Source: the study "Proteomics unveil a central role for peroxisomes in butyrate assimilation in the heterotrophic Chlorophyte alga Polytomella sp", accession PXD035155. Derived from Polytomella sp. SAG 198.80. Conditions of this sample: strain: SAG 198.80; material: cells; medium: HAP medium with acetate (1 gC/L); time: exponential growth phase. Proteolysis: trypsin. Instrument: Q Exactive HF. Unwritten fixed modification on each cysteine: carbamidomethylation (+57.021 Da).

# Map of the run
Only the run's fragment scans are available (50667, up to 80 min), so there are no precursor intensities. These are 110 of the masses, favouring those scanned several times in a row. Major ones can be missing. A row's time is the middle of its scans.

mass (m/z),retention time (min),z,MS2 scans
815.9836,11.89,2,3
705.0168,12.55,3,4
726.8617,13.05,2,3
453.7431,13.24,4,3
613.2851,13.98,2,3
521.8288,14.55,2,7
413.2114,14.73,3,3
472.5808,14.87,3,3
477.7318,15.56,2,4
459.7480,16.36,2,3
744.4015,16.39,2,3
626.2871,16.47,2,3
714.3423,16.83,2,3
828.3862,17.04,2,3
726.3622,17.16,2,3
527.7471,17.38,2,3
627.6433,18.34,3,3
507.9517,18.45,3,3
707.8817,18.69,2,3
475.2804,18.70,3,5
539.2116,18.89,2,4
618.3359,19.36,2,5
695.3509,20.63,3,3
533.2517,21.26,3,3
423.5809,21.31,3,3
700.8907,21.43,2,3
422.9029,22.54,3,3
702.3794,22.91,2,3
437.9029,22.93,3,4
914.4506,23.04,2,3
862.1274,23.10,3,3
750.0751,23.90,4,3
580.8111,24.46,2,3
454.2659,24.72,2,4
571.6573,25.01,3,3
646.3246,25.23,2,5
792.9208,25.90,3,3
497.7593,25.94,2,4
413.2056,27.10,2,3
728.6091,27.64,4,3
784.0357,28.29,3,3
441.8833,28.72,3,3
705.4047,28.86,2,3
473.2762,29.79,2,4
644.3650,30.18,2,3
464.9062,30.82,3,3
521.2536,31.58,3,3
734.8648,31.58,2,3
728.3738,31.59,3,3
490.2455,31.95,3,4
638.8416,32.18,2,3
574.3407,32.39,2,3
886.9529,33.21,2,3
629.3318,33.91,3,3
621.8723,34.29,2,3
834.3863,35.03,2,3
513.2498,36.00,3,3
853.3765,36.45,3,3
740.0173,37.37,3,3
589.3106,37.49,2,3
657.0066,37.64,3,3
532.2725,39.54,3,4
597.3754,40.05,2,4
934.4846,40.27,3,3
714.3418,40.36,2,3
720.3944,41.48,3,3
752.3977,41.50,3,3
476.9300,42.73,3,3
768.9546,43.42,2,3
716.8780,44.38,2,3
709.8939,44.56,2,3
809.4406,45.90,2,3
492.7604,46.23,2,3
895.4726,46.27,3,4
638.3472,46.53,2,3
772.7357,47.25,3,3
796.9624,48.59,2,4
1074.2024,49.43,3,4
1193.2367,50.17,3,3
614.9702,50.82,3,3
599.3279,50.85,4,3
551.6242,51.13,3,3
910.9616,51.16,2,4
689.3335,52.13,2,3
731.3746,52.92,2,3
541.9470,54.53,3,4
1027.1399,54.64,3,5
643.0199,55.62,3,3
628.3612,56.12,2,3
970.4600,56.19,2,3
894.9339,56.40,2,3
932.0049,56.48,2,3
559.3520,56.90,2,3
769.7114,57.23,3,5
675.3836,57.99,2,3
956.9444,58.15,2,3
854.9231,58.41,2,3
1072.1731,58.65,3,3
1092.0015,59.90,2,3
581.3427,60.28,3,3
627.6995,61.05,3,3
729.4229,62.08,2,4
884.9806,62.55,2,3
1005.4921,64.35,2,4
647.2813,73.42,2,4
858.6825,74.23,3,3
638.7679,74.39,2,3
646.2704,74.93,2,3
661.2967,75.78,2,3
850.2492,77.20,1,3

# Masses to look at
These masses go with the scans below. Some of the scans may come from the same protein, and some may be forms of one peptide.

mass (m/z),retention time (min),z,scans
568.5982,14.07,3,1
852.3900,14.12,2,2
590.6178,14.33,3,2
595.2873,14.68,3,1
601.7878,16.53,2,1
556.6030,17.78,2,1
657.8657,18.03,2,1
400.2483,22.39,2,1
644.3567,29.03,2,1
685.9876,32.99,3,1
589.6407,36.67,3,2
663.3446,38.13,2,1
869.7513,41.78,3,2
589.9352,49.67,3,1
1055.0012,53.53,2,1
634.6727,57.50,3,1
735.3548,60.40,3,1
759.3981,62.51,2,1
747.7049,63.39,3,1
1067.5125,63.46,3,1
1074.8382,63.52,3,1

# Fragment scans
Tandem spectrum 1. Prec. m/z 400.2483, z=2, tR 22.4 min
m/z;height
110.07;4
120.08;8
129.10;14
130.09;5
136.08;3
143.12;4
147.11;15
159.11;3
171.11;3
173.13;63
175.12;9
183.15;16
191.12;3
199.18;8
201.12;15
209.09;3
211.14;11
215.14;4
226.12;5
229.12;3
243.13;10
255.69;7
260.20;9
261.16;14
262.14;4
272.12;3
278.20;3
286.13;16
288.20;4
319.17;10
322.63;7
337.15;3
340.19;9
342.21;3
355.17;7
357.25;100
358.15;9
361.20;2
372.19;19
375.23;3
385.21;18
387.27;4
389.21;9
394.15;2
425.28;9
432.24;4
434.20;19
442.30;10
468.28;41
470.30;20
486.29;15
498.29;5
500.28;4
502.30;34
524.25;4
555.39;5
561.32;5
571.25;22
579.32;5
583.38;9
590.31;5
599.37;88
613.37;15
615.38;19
Rank 1: SLLEPIK, very likely
Explained peaks: [(357.25, "y3"), (599.37, "y5"), (173.13, "a2"), (468.28, "y4-H2O"), (183.15, "PI-CO internal"), (201.12, "b2"), (147.11, "y1"), (486.29, "y4"), (129.10, "y1-H2O"), (211.14, "PI internal"), (243.13, "LE internal"), (340.19, "LEP internal"), (260.20, "y2"), (130.09, "y1-NH3"), (215.14, "LE-CO internal")]

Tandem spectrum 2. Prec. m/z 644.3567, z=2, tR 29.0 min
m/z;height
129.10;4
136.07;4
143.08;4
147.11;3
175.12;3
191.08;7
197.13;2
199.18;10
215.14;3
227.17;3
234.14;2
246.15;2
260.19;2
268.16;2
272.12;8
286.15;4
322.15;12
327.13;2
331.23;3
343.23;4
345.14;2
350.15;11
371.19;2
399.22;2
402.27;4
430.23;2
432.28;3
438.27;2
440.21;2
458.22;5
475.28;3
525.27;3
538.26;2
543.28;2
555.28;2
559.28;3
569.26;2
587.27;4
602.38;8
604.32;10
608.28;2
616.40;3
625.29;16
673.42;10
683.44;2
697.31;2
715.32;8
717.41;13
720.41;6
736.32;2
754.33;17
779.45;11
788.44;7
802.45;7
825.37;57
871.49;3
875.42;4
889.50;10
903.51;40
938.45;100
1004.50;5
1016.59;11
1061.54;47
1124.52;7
Rank 1: LLGDTAIEQISK, near certain
Explained peaks: [(1061.54, "y10"), (717.41, "y6"), (889.50, "y8"), (604.32, "y5"), (199.18, "a2"), (788.44, "y7"), (1004.50, "y9"), (129.10, "y1-H2O"), (475.28, "y4"), (871.49, "y8-H2O"), (227.17, "b2"), (147.11, "y1"), (345.14, "GDTA internal"), (371.19, "IEQ internal"), (399.22, "b4"), (234.14, "y2")]

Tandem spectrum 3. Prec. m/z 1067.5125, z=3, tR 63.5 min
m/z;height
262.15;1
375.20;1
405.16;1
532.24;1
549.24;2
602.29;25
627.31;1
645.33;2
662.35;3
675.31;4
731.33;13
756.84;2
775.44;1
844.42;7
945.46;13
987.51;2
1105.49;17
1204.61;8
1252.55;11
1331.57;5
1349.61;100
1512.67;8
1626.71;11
Rank 1: SSLFNLLTEQAVAAENYPFCTIEPNESR, very likely
Explained peaks: [(1349.61, "y11"), (602.29, "y5"), (1105.49, "y9"), (731.33, "y6"), (945.46, "y8"), (1626.71, "y13"), (1252.55, "y10"), (1512.67, "y12"), (1204.61, "b11"), (844.42, "y7"), (675.31, "y11^2"), (662.35, "b6"), (645.33, "b6-NH3"), (987.51, "b9-H2O"), (756.84, "y12^2"), (775.44, "b7"), (532.24, "b5-NH3"), (375.20, "LFN internal"), (262.15, "y2"), (405.16, "PFC internal")]

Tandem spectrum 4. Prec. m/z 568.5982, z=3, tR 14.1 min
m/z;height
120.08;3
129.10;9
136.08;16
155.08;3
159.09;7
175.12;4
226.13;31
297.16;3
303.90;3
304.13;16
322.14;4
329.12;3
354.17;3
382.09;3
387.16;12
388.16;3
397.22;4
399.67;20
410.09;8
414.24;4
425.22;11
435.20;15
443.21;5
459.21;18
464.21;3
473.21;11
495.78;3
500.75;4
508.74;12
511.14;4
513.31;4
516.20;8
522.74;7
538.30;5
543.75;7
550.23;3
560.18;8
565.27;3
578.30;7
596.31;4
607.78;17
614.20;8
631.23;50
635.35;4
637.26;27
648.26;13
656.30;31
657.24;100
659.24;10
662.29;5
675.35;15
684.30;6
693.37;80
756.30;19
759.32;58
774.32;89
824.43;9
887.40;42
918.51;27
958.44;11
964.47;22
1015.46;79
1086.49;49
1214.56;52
Rank 1: GTYAPGAAGAIHSDMER, near certain
Explained peaks: [(774.32, "y6"), (1015.46, "y9"), (1214.56, "y12"), (1086.49, "y10"), (887.40, "y7"), (656.30, "y13^2"), (637.26, "y5"), (756.30, "y6-H2O"), (607.78, "y12^2"), (136.08, "Imm-Y"), (304.13, "b3-H2O"), (435.20, "y3"), (958.44, "y8"), (425.22, "PGAAGA internal"), (543.75, "y10^2"), (322.14, "b3"), (175.12, "y1"), (155.08, "PG internal"), (297.16, "APGA internal"), (550.23, "y4"), (354.17, "PGAAG internal")]

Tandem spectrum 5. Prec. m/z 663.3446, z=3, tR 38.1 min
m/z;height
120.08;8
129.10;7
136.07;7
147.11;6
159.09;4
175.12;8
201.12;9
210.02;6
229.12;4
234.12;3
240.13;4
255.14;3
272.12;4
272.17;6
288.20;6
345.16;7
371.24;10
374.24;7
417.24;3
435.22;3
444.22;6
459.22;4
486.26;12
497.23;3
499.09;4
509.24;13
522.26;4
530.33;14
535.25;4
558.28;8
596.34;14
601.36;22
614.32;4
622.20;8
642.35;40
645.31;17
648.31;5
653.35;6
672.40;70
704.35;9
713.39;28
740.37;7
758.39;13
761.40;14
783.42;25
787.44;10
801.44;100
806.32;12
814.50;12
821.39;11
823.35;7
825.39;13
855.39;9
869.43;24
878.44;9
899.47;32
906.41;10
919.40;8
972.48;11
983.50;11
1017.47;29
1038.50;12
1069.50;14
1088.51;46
Rank 1: SGADKVSIGSDAVEAAIELR, near certain
Explained peaks: [(801.44, "y7"), (672.40, "y6"), (1088.51, "b12"), (1017.47, "b11"), (783.42, "y7-H2O"), (601.36, "y5"), (645.31, "b7"), (530.33, "y4"), (758.39, "b8"), (509.24, "b11^2"), (878.44, "y17-NH3^2"), (201.12, "SI internal"), (558.28, "b6"), (175.12, "y1"), (288.20, "y2"), (272.12, "EAA internal"), (459.22, "b5"), (229.12, "VE internal"), (417.24, "y3")]

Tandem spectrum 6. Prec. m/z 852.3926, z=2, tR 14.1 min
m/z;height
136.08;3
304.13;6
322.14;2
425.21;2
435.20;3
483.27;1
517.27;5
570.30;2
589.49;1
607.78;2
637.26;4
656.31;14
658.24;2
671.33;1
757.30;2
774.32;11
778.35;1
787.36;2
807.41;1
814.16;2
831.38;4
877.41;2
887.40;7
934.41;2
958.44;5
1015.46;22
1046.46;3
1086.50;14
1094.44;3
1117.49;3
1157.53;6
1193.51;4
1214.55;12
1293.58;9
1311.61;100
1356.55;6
The same neutral mass as scan 4, at another charge and at about the same time. Recurring here: that scan's y6, y7, y8, y9, y10, y12, y12^2 and y13^2.
Rank 1: GTYAPGAAGAIHSDMER, near certain
Explained peaks: [(1311.61, "y13"), (1015.46, "y9"), (1086.50, "y10"), (656.31, "y13^2"), (1214.55, "y12"), (774.32, "y6"), (887.40, "y7"), (304.13, "b3-H2O"), (1157.53, "y11"), (958.44, "y8"), (637.26, "y5"), (435.20, "y3"), (136.08, "Imm-Y"), (322.14, "b3"), (425.21, "PGAAGA internal"), (607.78, "y12^2")]

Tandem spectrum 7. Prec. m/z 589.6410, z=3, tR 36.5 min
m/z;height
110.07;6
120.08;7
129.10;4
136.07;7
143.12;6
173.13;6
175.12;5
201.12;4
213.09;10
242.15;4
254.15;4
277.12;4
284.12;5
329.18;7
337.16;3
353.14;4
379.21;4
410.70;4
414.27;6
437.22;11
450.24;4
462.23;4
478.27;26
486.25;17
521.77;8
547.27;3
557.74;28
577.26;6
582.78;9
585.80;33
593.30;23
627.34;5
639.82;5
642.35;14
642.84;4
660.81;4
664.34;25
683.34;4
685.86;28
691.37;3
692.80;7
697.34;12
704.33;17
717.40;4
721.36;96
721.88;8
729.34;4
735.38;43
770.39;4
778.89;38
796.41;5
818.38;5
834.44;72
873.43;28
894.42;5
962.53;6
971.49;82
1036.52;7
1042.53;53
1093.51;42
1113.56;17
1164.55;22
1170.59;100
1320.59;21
Rank 1: LPDASLGAAHIQDVFGR, near certain
Explained peaks: [(1170.59, "y11"), (721.36, "y6"), (971.49, "y8"), (834.44, "y7"), (1042.53, "y9"), (778.89, "y15^2"), (585.80, "y11^2"), (685.86, "y13^2"), (478.27, "y4"), (593.30, "y5"), (486.25, "y8^2"), (1113.56, "y10"), (704.33, "y6-NH3"), (642.35, "y12^2"), (213.09, "PD internal"), (521.77, "y9^2"), (120.08, "Imm-F"), (329.18, "ASLG internal"), (173.13, "SL-CO internal"), (110.07, "Imm-H"), (175.12, "y1"), (284.12, "PDA internal"), (796.41, "b9"), (450.24, "AHIQ internal"), (379.21, "y3"), (242.15, "IQ internal"), (201.12, "SL internal"), (337.16, "GAAH internal")]

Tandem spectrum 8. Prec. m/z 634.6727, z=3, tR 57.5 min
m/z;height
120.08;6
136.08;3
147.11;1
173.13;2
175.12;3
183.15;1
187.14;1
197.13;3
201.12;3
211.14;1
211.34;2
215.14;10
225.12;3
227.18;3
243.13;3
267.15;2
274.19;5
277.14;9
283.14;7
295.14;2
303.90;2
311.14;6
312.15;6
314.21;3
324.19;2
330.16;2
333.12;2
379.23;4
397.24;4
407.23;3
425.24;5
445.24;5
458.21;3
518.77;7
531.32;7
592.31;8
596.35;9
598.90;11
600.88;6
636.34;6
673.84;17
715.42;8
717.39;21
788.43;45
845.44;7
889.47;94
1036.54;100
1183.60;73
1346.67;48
Rank 1: ELSLIYFFTAGEKEVR, near certain
Explained peaks: [(1036.54, "y9"), (889.47, "y8"), (1183.60, "y10"), (1346.67, "y11"), (788.43, "y7"), (717.39, "y6"), (673.84, "y11^2"), (215.14, "a2"), (592.31, "y10^2"), (531.32, "y4"), (283.14, "YF-CO internal"), (518.77, "y9^2"), (312.15, "b3-H2O"), (311.14, "YF internal"), (120.08, "Imm-F"), (425.24, "b4-H2O"), (445.24, "y8^2"), (274.19, "y2"), (136.08, "Imm-Y"), (201.12, "LS internal"), (175.12, "y1"), (227.18, "LI internal"), (314.21, "LSL internal"), (225.12, "b2-H2O"), (243.13, "b2"), (295.14, "FF internal"), (330.16, "b3"), (267.15, "FF-CO internal"), (173.13, "LS-CO internal")]

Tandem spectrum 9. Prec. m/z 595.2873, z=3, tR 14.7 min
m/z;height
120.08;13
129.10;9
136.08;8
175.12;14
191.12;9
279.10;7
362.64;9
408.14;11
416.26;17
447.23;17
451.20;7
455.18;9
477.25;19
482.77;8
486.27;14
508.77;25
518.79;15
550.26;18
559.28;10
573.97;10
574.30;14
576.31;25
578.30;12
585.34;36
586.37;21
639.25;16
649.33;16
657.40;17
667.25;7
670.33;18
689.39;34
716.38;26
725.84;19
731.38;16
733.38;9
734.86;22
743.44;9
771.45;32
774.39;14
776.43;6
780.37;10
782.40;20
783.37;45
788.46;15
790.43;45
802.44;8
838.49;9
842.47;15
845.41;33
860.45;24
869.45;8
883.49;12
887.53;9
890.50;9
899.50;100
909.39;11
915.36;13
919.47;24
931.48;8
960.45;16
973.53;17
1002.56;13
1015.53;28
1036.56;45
Rank 1: FAPECE[+14.0157]HGANAGLAVAR, likely or FAPE[+14.0157]CEHGANAGLAVAR, long shot
The peaks do not settle the modification site.
Explained peaks, assuming the first: [(899.50, "y10"), (1036.56, "y11"), (783.37, "y15^2"), (771.45, "y8"), (734.86, "y14^2"), (586.37, "y6"), (725.84, "y14-H2O^2"), (670.33, "y13^2"), (416.26, "y4"), (657.40, "y7"), (842.47, "y9"), (518.79, "y11^2"), (175.12, "y1"), (120.08, "Imm-F"), (191.12, "a2"), (667.25, "PECE[+14.0157]H internal")]

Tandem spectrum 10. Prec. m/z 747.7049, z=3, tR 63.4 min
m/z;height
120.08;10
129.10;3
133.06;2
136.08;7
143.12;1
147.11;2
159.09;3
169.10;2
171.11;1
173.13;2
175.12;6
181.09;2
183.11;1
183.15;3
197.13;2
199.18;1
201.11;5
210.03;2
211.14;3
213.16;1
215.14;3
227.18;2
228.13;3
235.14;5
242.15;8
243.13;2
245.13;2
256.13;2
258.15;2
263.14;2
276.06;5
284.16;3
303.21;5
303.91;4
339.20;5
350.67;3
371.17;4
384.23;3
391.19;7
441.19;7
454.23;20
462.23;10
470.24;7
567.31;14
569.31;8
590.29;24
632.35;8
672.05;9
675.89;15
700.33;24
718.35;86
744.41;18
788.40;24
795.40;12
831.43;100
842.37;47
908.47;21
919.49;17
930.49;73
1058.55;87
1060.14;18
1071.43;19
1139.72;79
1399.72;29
Rank 1: DCPLQDLPMIQVLQQASER, near certain
Explained peaks: [(831.43, "y7"), (1058.55, "y9"), (718.35, "y6"), (930.49, "y8"), (842.37, "b7"), (1399.72, "y12"), (590.29, "y5"), (700.33, "y6-H2O"), (454.23, "PLQD internal"), (567.31, "PLQDL internal"), (462.23, "y4"), (569.31, "PMIQV internal"), (242.15, "LQ internal"), (391.19, "y3"), (470.24, "PMIQ internal"), (175.12, "y1"), (276.06, "b2"), (339.20, "PLQ internal"), (371.17, "CPL internal"), (211.14, "PL internal"), (183.15, "PL-CO internal"), (350.67, "y6-H2O^2"), (228.13, "QV internal"), (213.16, "VL internal")]

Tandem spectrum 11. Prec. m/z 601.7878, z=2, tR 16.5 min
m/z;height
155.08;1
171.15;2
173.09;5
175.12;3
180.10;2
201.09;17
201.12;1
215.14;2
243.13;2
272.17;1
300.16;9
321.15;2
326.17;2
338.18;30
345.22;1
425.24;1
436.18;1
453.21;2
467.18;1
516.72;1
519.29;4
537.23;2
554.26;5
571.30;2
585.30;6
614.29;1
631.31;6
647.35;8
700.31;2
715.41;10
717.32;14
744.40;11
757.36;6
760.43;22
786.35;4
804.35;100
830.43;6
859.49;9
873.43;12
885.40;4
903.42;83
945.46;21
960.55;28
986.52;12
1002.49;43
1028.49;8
Rank 1: AEVVSYTDYR, near certain
Explained peaks: [(804.35, "y6"), (903.42, "y7"), (1002.49, "y8"), (338.18, "y2"), (201.09, "b2"), (717.32, "y5"), (300.16, "b3"), (631.31, "b6-H2O"), (554.26, "y4"), (173.09, "a2"), (885.40, "y7-H2O"), (786.35, "y6-H2O"), (175.12, "y1"), (321.15, "y2-NH3"), (537.23, "y4-NH3"), (453.21, "y3"), (436.18, "y3-NH3"), (467.18, "SYTD internal")]

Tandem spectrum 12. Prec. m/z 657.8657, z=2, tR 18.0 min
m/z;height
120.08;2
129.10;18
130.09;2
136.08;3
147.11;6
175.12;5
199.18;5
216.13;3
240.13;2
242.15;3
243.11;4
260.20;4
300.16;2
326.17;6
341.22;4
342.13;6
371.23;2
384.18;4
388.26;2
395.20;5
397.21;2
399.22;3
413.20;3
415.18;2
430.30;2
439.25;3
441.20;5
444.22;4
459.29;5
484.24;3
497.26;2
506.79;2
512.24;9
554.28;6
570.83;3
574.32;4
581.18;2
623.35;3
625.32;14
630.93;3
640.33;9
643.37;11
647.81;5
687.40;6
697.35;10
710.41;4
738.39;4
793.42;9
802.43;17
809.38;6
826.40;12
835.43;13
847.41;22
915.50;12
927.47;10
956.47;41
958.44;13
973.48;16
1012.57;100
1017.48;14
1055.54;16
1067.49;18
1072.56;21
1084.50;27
Rank 1: SSKPLDIDALQK, very likely or SSKPLDIDAQLK, long shot
The peaks leave doubt about the order of one residue pair.
Explained peaks, assuming the first: [(1012.57, "y9"), (129.10, "y1-H2O"), (802.43, "y7"), (625.32, "PLDIDA internal"), (915.50, "y8"), (927.47, "b9"), (326.17, "PLD internal"), (554.28, "PLDID internal"), (147.11, "y1"), (687.40, "y6"), (459.29, "y4"), (574.32, "y5"), (570.83, "y10^2"), (439.25, "PLDI internal"), (415.18, "DIDA internal"), (300.16, "IDA internal"), (506.79, "y9^2"), (130.09, "y1-NH3"), (388.26, "y3"), (371.23, "y3-NH3")]

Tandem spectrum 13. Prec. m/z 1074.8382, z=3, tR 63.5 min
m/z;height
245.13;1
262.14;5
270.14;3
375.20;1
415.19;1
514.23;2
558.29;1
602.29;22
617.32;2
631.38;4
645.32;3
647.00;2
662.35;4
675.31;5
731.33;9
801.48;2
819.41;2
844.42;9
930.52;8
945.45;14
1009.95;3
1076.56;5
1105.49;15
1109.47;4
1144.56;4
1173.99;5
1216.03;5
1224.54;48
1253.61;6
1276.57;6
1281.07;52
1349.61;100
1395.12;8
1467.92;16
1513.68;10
Rank 1: SSLFNLLTEQAVAAENYPFCTIEPNESR and a sodium ion in place of a proton (+21.982 Da), position not fixed by the fragments, toss-up
Explained peaks: [(1349.61, "y11"), (1281.07, "y22^2"), (1224.54, "y21^2"), (602.29, "y5"), (1105.49, "y9"), (945.45, "y8"), (731.33, "y6"), (844.42, "y7"), (675.31, "y11^2"), (1216.03, "y21-NH3^2"), (662.35, "b6"), (1009.95, "y17^2"), (645.32, "b6-NH3"), (270.14, "b3-H2O"), (245.13, "y2-NH3"), (375.20, "LFN internal")]

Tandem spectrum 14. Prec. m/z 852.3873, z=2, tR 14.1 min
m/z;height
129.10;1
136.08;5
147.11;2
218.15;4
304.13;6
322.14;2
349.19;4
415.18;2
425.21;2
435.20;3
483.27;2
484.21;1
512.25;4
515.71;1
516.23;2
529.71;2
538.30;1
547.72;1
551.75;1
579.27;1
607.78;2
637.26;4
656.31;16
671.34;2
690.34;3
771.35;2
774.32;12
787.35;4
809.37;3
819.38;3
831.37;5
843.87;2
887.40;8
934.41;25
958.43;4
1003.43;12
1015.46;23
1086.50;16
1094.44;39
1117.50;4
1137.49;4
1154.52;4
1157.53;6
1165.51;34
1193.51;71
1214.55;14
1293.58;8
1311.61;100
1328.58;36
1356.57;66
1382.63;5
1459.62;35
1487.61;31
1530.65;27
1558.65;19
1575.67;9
The same precursor as scan 6 and at about the same time. The peaks in common include that scan's y8, y9, y10, y11, y12, y12^2, y13 and y13^2.
Rank 1: GTYAPGAAGAIHSDMER, near certain
Explained peaks: [(1311.61, "y13"), (1015.46, "y9"), (656.31, "y13^2"), (1086.50, "y10"), (1214.55, "y12"), (774.32, "y6"), (887.40, "y7"), (1293.58, "y13-H2O"), (1157.53, "y11"), (304.13, "b3-H2O"), (1382.63, "y14"), (136.08, "Imm-Y"), (958.43, "y8"), (637.26, "y5"), (435.20, "y3"), (322.14, "b3"), (425.21, "PGAAGA internal"), (607.78, "y12^2"), (843.87, "p-NH3^2"), (579.27, "y11^2")]

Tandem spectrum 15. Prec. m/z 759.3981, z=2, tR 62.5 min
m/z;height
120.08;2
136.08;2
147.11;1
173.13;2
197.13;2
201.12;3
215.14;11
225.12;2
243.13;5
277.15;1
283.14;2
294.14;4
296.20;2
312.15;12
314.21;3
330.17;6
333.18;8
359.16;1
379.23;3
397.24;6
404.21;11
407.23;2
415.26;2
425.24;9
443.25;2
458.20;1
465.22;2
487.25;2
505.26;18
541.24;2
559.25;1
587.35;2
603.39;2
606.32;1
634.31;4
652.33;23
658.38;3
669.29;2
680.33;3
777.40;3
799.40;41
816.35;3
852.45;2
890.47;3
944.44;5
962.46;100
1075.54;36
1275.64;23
Relative to scan 8, this peptide measures about 384.21 Da lighter. Recurring here: that scan's b2 and b3. Shifted by that mass: scan 8's y4 to 147.11 (y1 here), y6 to 333.18 (y3 here), y7 to 404.21 (y4 here), y8 to 505.26 (y5 here), y9 to 652.33 (y6 here).
Rank 1: ELSLIYFFTAGEK, near certain
Explained peaks: [(962.46, "y8"), (799.40, "y7"), (1075.54, "y9"), (652.33, "y6"), (505.26, "y5"), (312.15, "b3-H2O"), (404.21, "y4"), (215.14, "a2"), (425.24, "b4-H2O"), (333.18, "y3"), (330.17, "b3"), (944.44, "y8-H2O"), (243.13, "b2"), (634.31, "y6-H2O"), (201.12, "LS internal"), (314.21, "LSL internal"), (225.12, "b2-H2O"), (173.13, "LS-CO internal"), (443.25, "b4"), (487.25, "y5-H2O"), (415.26, "a4"), (120.08, "Imm-F"), (136.08, "Imm-Y"), (296.20, "LSL-H2O internal"), (559.25, "YFFT internal"), (277.15, "IY internal"), (147.11, "y1"), (359.16, "TAGE internal")]

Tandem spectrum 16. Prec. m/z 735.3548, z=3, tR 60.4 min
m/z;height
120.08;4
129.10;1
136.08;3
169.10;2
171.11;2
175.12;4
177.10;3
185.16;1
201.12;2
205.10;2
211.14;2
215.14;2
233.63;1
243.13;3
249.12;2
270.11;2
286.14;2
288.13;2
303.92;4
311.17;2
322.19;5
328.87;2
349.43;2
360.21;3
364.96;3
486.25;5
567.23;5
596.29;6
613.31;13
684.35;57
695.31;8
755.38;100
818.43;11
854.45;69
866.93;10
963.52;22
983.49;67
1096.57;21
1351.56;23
Rank 1: GFTDANGISSSALEVAAQYFR, very likely
Explained peaks: [(755.38, "y6"), (854.45, "y7"), (983.49, "y8"), (684.35, "y5"), (1096.57, "y9"), (613.31, "y4"), (596.29, "y4-NH3"), (322.19, "y2"), (120.08, "Imm-F"), (175.12, "y1"), (243.13, "LE internal"), (136.08, "Imm-Y"), (177.10, "a2"), (249.12, "FT internal"), (201.12, "IS internal"), (205.10, "b2"), (288.13, "b3-H2O"), (171.11, "GI internal"), (215.14, "LE-CO internal")]

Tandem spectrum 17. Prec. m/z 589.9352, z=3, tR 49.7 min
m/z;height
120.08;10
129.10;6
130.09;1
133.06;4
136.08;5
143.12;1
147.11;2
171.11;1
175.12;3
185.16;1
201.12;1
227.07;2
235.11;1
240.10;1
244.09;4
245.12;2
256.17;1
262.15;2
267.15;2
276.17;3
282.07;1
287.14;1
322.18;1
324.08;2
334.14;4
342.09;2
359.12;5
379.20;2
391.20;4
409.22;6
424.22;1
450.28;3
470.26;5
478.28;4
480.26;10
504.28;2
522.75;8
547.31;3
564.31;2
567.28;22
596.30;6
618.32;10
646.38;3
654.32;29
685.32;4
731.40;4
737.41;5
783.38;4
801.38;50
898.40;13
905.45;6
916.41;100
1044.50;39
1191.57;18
Rank 1: DQDAFFKDFSSAFSR, near certain
Explained peaks: [(916.41, "y8"), (801.38, "y7"), (1044.50, "y9"), (654.32, "y6"), (567.28, "y5"), (1191.57, "y10"), (898.40, "y8-H2O"), (480.26, "y4"), (120.08, "Imm-F"), (522.75, "y9^2"), (409.22, "y3"), (359.12, "b3"), (391.20, "FKD internal"), (783.38, "y7-H2O"), (244.09, "b2"), (334.14, "DAF internal"), (175.12, "y1"), (342.09, "b3-NH3"), (227.07, "b2-NH3"), (262.15, "y2"), (245.12, "y2-NH3"), (235.11, "FS internal")]

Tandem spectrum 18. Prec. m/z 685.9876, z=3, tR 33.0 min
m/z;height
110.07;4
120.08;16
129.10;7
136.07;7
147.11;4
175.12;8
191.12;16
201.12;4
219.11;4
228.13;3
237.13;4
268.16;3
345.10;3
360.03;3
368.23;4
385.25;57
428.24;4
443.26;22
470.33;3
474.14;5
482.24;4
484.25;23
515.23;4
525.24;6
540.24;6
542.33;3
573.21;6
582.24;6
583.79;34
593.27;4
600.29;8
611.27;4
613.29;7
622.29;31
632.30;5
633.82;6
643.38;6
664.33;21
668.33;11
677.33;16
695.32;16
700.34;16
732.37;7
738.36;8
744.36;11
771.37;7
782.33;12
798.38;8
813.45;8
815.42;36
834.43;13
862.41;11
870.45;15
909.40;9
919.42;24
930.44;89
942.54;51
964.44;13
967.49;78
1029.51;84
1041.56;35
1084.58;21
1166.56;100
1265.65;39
Rank 1: AFDNDEVVHVDDSIDPIR, very likely
Explained peaks: [(1166.56, "y10"), (930.44, "y8"), (1029.51, "y9"), (385.25, "y3"), (1265.65, "y11"), (815.42, "y7"), (583.79, "y10^2"), (919.42, "y16^2"), (120.08, "Imm-F"), (191.12, "a2"), (738.36, "y13-H2O^2"), (798.38, "y7-NH3"), (175.12, "y1"), (613.29, "y16^3"), (474.14, "DNDE internal"), (201.12, "SI internal"), (237.13, "VH internal"), (368.23, "y3-NH3"), (219.11, "b2"), (110.07, "Imm-H"), (345.10, "DND internal")]

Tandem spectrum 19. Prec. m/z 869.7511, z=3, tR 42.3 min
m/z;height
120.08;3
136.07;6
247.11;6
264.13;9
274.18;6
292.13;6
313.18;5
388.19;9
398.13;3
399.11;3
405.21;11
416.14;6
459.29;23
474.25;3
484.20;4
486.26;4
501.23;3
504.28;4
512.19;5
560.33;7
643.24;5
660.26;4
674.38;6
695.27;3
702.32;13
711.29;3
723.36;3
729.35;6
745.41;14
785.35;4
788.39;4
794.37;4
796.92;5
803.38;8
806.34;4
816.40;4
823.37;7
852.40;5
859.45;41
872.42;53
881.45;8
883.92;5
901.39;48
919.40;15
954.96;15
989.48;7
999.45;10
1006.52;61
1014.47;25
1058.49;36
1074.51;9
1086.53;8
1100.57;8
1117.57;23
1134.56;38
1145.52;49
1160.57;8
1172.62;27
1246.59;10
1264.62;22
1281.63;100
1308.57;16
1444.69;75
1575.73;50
Rank 1: QYLVQDGDIMYFQFNANTPSKK, near certain
Explained peaks: [(1281.63, "y11"), (1444.69, "y12"), (1006.52, "y9"), (1575.73, "y13"), (1145.52, "b10-H2O"), (901.39, "b8-H2O"), (859.45, "y8"), (1134.56, "y10"), (1014.47, "b9-H2O"), (1117.57, "y10-NH3"), (459.29, "y4"), (1264.62, "y11-NH3"), (1308.57, "b11-H2O"), (919.40, "b8"), (745.41, "y7"), (405.21, "b3"), (264.13, "a2"), (388.19, "b3-NH3"), (989.48, "y9-NH3"), (560.33, "y5"), (674.38, "y6"), (136.07, "Imm-Y"), (292.13, "b2"), (729.35, "b6-H2O"), (416.14, "QDGD internal"), (313.18, "PSK internal"), (788.39, "y13^2"), (504.28, "b4"), (486.26, "b4-H2O"), (120.08, "Imm-F")]

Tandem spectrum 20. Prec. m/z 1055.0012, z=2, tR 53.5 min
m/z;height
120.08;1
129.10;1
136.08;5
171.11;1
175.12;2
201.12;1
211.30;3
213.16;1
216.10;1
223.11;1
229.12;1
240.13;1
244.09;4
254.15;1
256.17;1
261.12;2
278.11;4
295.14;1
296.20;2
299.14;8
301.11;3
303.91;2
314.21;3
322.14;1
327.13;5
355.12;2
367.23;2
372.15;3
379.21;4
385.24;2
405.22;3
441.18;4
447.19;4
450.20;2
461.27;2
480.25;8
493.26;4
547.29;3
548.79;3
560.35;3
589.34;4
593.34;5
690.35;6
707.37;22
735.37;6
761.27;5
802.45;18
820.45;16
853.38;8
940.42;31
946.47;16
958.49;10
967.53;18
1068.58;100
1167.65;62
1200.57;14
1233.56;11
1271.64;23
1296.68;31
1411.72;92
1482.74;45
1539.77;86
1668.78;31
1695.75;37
Rank 1: YYNEGADEVTFLNITGFR, near certain
Explained peaks: [(1068.58, "y9"), (1411.72, "y12"), (1539.77, "y14"), (1167.65, "y10"), (1482.74, "y13"), (1296.68, "y11"), (707.37, "y6"), (802.45, "y7-H2O"), (967.53, "y8"), (820.45, "y7"), (480.25, "y4"), (299.14, "a2"), (690.35, "y6-NH3"), (136.08, "Imm-Y"), (327.13, "b2"), (593.34, "y5"), (278.11, "YN internal"), (244.09, "NE internal"), (441.18, "b3"), (379.21, "y3"), (301.11, "NEG internal"), (461.27, "VTFL internal"), (175.12, "y1"), (229.12, "EV internal"), (216.10, "NE-CO internal"), (120.08, "Imm-F"), (201.12, "VT internal")]

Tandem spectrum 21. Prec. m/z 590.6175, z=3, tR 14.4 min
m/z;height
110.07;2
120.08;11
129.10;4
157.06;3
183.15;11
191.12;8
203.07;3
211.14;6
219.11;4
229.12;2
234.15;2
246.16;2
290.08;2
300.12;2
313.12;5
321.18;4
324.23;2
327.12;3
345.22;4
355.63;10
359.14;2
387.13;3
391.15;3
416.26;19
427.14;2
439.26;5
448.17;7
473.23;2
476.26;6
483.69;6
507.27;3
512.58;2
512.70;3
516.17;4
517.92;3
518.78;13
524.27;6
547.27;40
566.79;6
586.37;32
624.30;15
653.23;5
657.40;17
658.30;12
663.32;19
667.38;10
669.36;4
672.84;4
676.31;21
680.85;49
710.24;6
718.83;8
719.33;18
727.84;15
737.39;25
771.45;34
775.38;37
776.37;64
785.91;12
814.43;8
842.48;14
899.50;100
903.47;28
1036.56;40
Rank 1: FAPECEHGANAGLAVAR, near certain
Explained peaks: [(899.50, "y10"), (776.37, "y15^2"), (1036.56, "y11"), (771.45, "y8"), (586.37, "y6"), (416.26, "y4"), (663.32, "y13^2"), (719.33, "y14-NH3^2"), (657.40, "y7"), (727.84, "y14^2"), (842.48, "y9"), (518.78, "y11^2"), (120.08, "Imm-F"), (718.83, "y14-H2O^2"), (191.12, "a2"), (653.23, "PECEH internal"), (516.17, "PECE internal"), (345.22, "y3"), (219.11, "b2"), (517.92, "y15^3"), (387.13, "PEC internal"), (427.14, "CEH internal"), (110.07, "Imm-H"), (246.16, "y2"), (290.08, "EC internal")]

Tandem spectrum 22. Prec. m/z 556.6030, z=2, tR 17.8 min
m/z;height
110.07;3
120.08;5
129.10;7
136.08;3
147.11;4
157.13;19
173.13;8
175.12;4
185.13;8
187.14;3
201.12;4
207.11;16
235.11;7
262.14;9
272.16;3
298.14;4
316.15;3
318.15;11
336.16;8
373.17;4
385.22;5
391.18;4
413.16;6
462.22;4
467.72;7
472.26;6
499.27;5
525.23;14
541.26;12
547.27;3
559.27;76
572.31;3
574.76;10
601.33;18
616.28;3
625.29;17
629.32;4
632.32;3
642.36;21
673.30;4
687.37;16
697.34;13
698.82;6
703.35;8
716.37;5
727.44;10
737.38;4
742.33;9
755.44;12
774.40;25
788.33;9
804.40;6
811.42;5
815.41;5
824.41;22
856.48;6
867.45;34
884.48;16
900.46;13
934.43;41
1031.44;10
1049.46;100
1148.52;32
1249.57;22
Rank 1: no confident match

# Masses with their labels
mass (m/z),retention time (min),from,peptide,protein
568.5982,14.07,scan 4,GTYAPGAAGAIHSDMER,Obg-like ATPase homolog (A0A7S0UYI7)
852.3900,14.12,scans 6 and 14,GTYAPGAAGAIHSDMER,Obg-like ATPase homolog (A0A7S0UYI7)
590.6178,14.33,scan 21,FAPECEHGANAGLAVAR,"Cytochrome c peroxidase, mitochondrial (A0A7S0V7B4)"
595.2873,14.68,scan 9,FAPECE[+14.0157]HGANAGLAVAR (site uncertain),"Cytochrome c peroxidase, mitochondrial (A0A7S0V7B4)"
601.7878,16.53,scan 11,AEVVSYTDYR,Obg-like ATPase homolog (A0A7S0UYI7)
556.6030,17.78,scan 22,unassigned,-
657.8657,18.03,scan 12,SSKPLDIDALQK,"Cytochrome c peroxidase, mitochondrial (A0A7S0V7B4)"
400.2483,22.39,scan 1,SLLEPIK,"Cytochrome c peroxidase, mitochondrial (A0A7S0V7B4)"
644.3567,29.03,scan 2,LLGDTAIEQISK,Imidazole glycerol phosphate synthase hisHF (A0A7S0V8H8)
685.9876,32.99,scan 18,AFDNDEVVHVDDSIDPIR,Obg-like ATPase homolog (A0A7S0UYI7)
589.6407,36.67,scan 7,LPDASLGAAHIQDVFGR,"Cytochrome c peroxidase, mitochondrial (A0A7S0V7B4)"
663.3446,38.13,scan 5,SGADKVSIGSDAVEAAIELR,Imidazole glycerol phosphate synthase hisHF (A0A7S0V8H8)
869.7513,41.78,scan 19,QYLVQDGDIMYFQFNANTPSKK,Obg-like ATPase homolog (A0A7S0UYI7)
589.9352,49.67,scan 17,DQDAFFKDFSSAFSR,"Cytochrome c peroxidase, mitochondrial (A0A7S0V7B4)"
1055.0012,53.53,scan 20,YYNEGADEVTFLNITGFR,Imidazole glycerol phosphate synthase hisHF (A0A7S0V8H8)
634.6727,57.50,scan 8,ELSLIYFFTAGEKEVR,Obg-like ATPase homolog (A0A7S0UYI7)
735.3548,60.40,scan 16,GFTDANGISSSALEVAAQYFR,Imidazole glycerol phosphate synthase hisHF (A0A7S0V8H8)
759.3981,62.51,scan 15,ELSLIYFFTAGEK,Obg-like ATPase homolog (A0A7S0UYI7)
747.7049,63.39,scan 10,DCPLQDLPMIQVLQQASER,Imidazole glycerol phosphate synthase hisHF (A0A7S0V8H8)
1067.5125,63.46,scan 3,SSLFNLLTEQAVAAENYPFCTIEPNESR,Obg-like ATPase homolog (A0A7S0UYI7)
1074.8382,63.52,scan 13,"SSLFNLLTEQAVAAENYPFCTIEPNESR and a sodium ion in place of a proton (+21.982 Da), position not fixed by the fragments (only a guess)","Obg-like ATPase homolog (A0A7S0UYI7), if the peptide is right"

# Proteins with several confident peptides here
- Scans 1, 7, 9, 12, 17 and 21: 5 peptides of Cytochrome c peroxidase, mitochondrial (PPAR00522_LOCUS15961, A0A7S0V7B4, Polytomella parva). These scans cover residues 90-101, 160-183, 232-248 and 342-356 of its 371 residues.
- Scans 2, 5, 10, 16 and 20: 5 peptides of Imidazole glycerol phosphate synthase hisHF (PPAR00522_LOCUS16268, A0A7S0V8H8, Polytomella parva). These scans cover residues 315-351, 364-404 and 410-421 of its 580 residues.
- Scans 3, 4, 6, 8, 11, 14, 15, 18 and 19: 7 peptides of Obg-like ATPase homolog (PPAR00522_LOCUS8936, A0A7S0UYI7, Polytomella parva). These scans cover residues 38-65, 128-145, 306-321, 328-344, 349-358 and 381-402 of its 402 residues. Scan 13 may belong here too.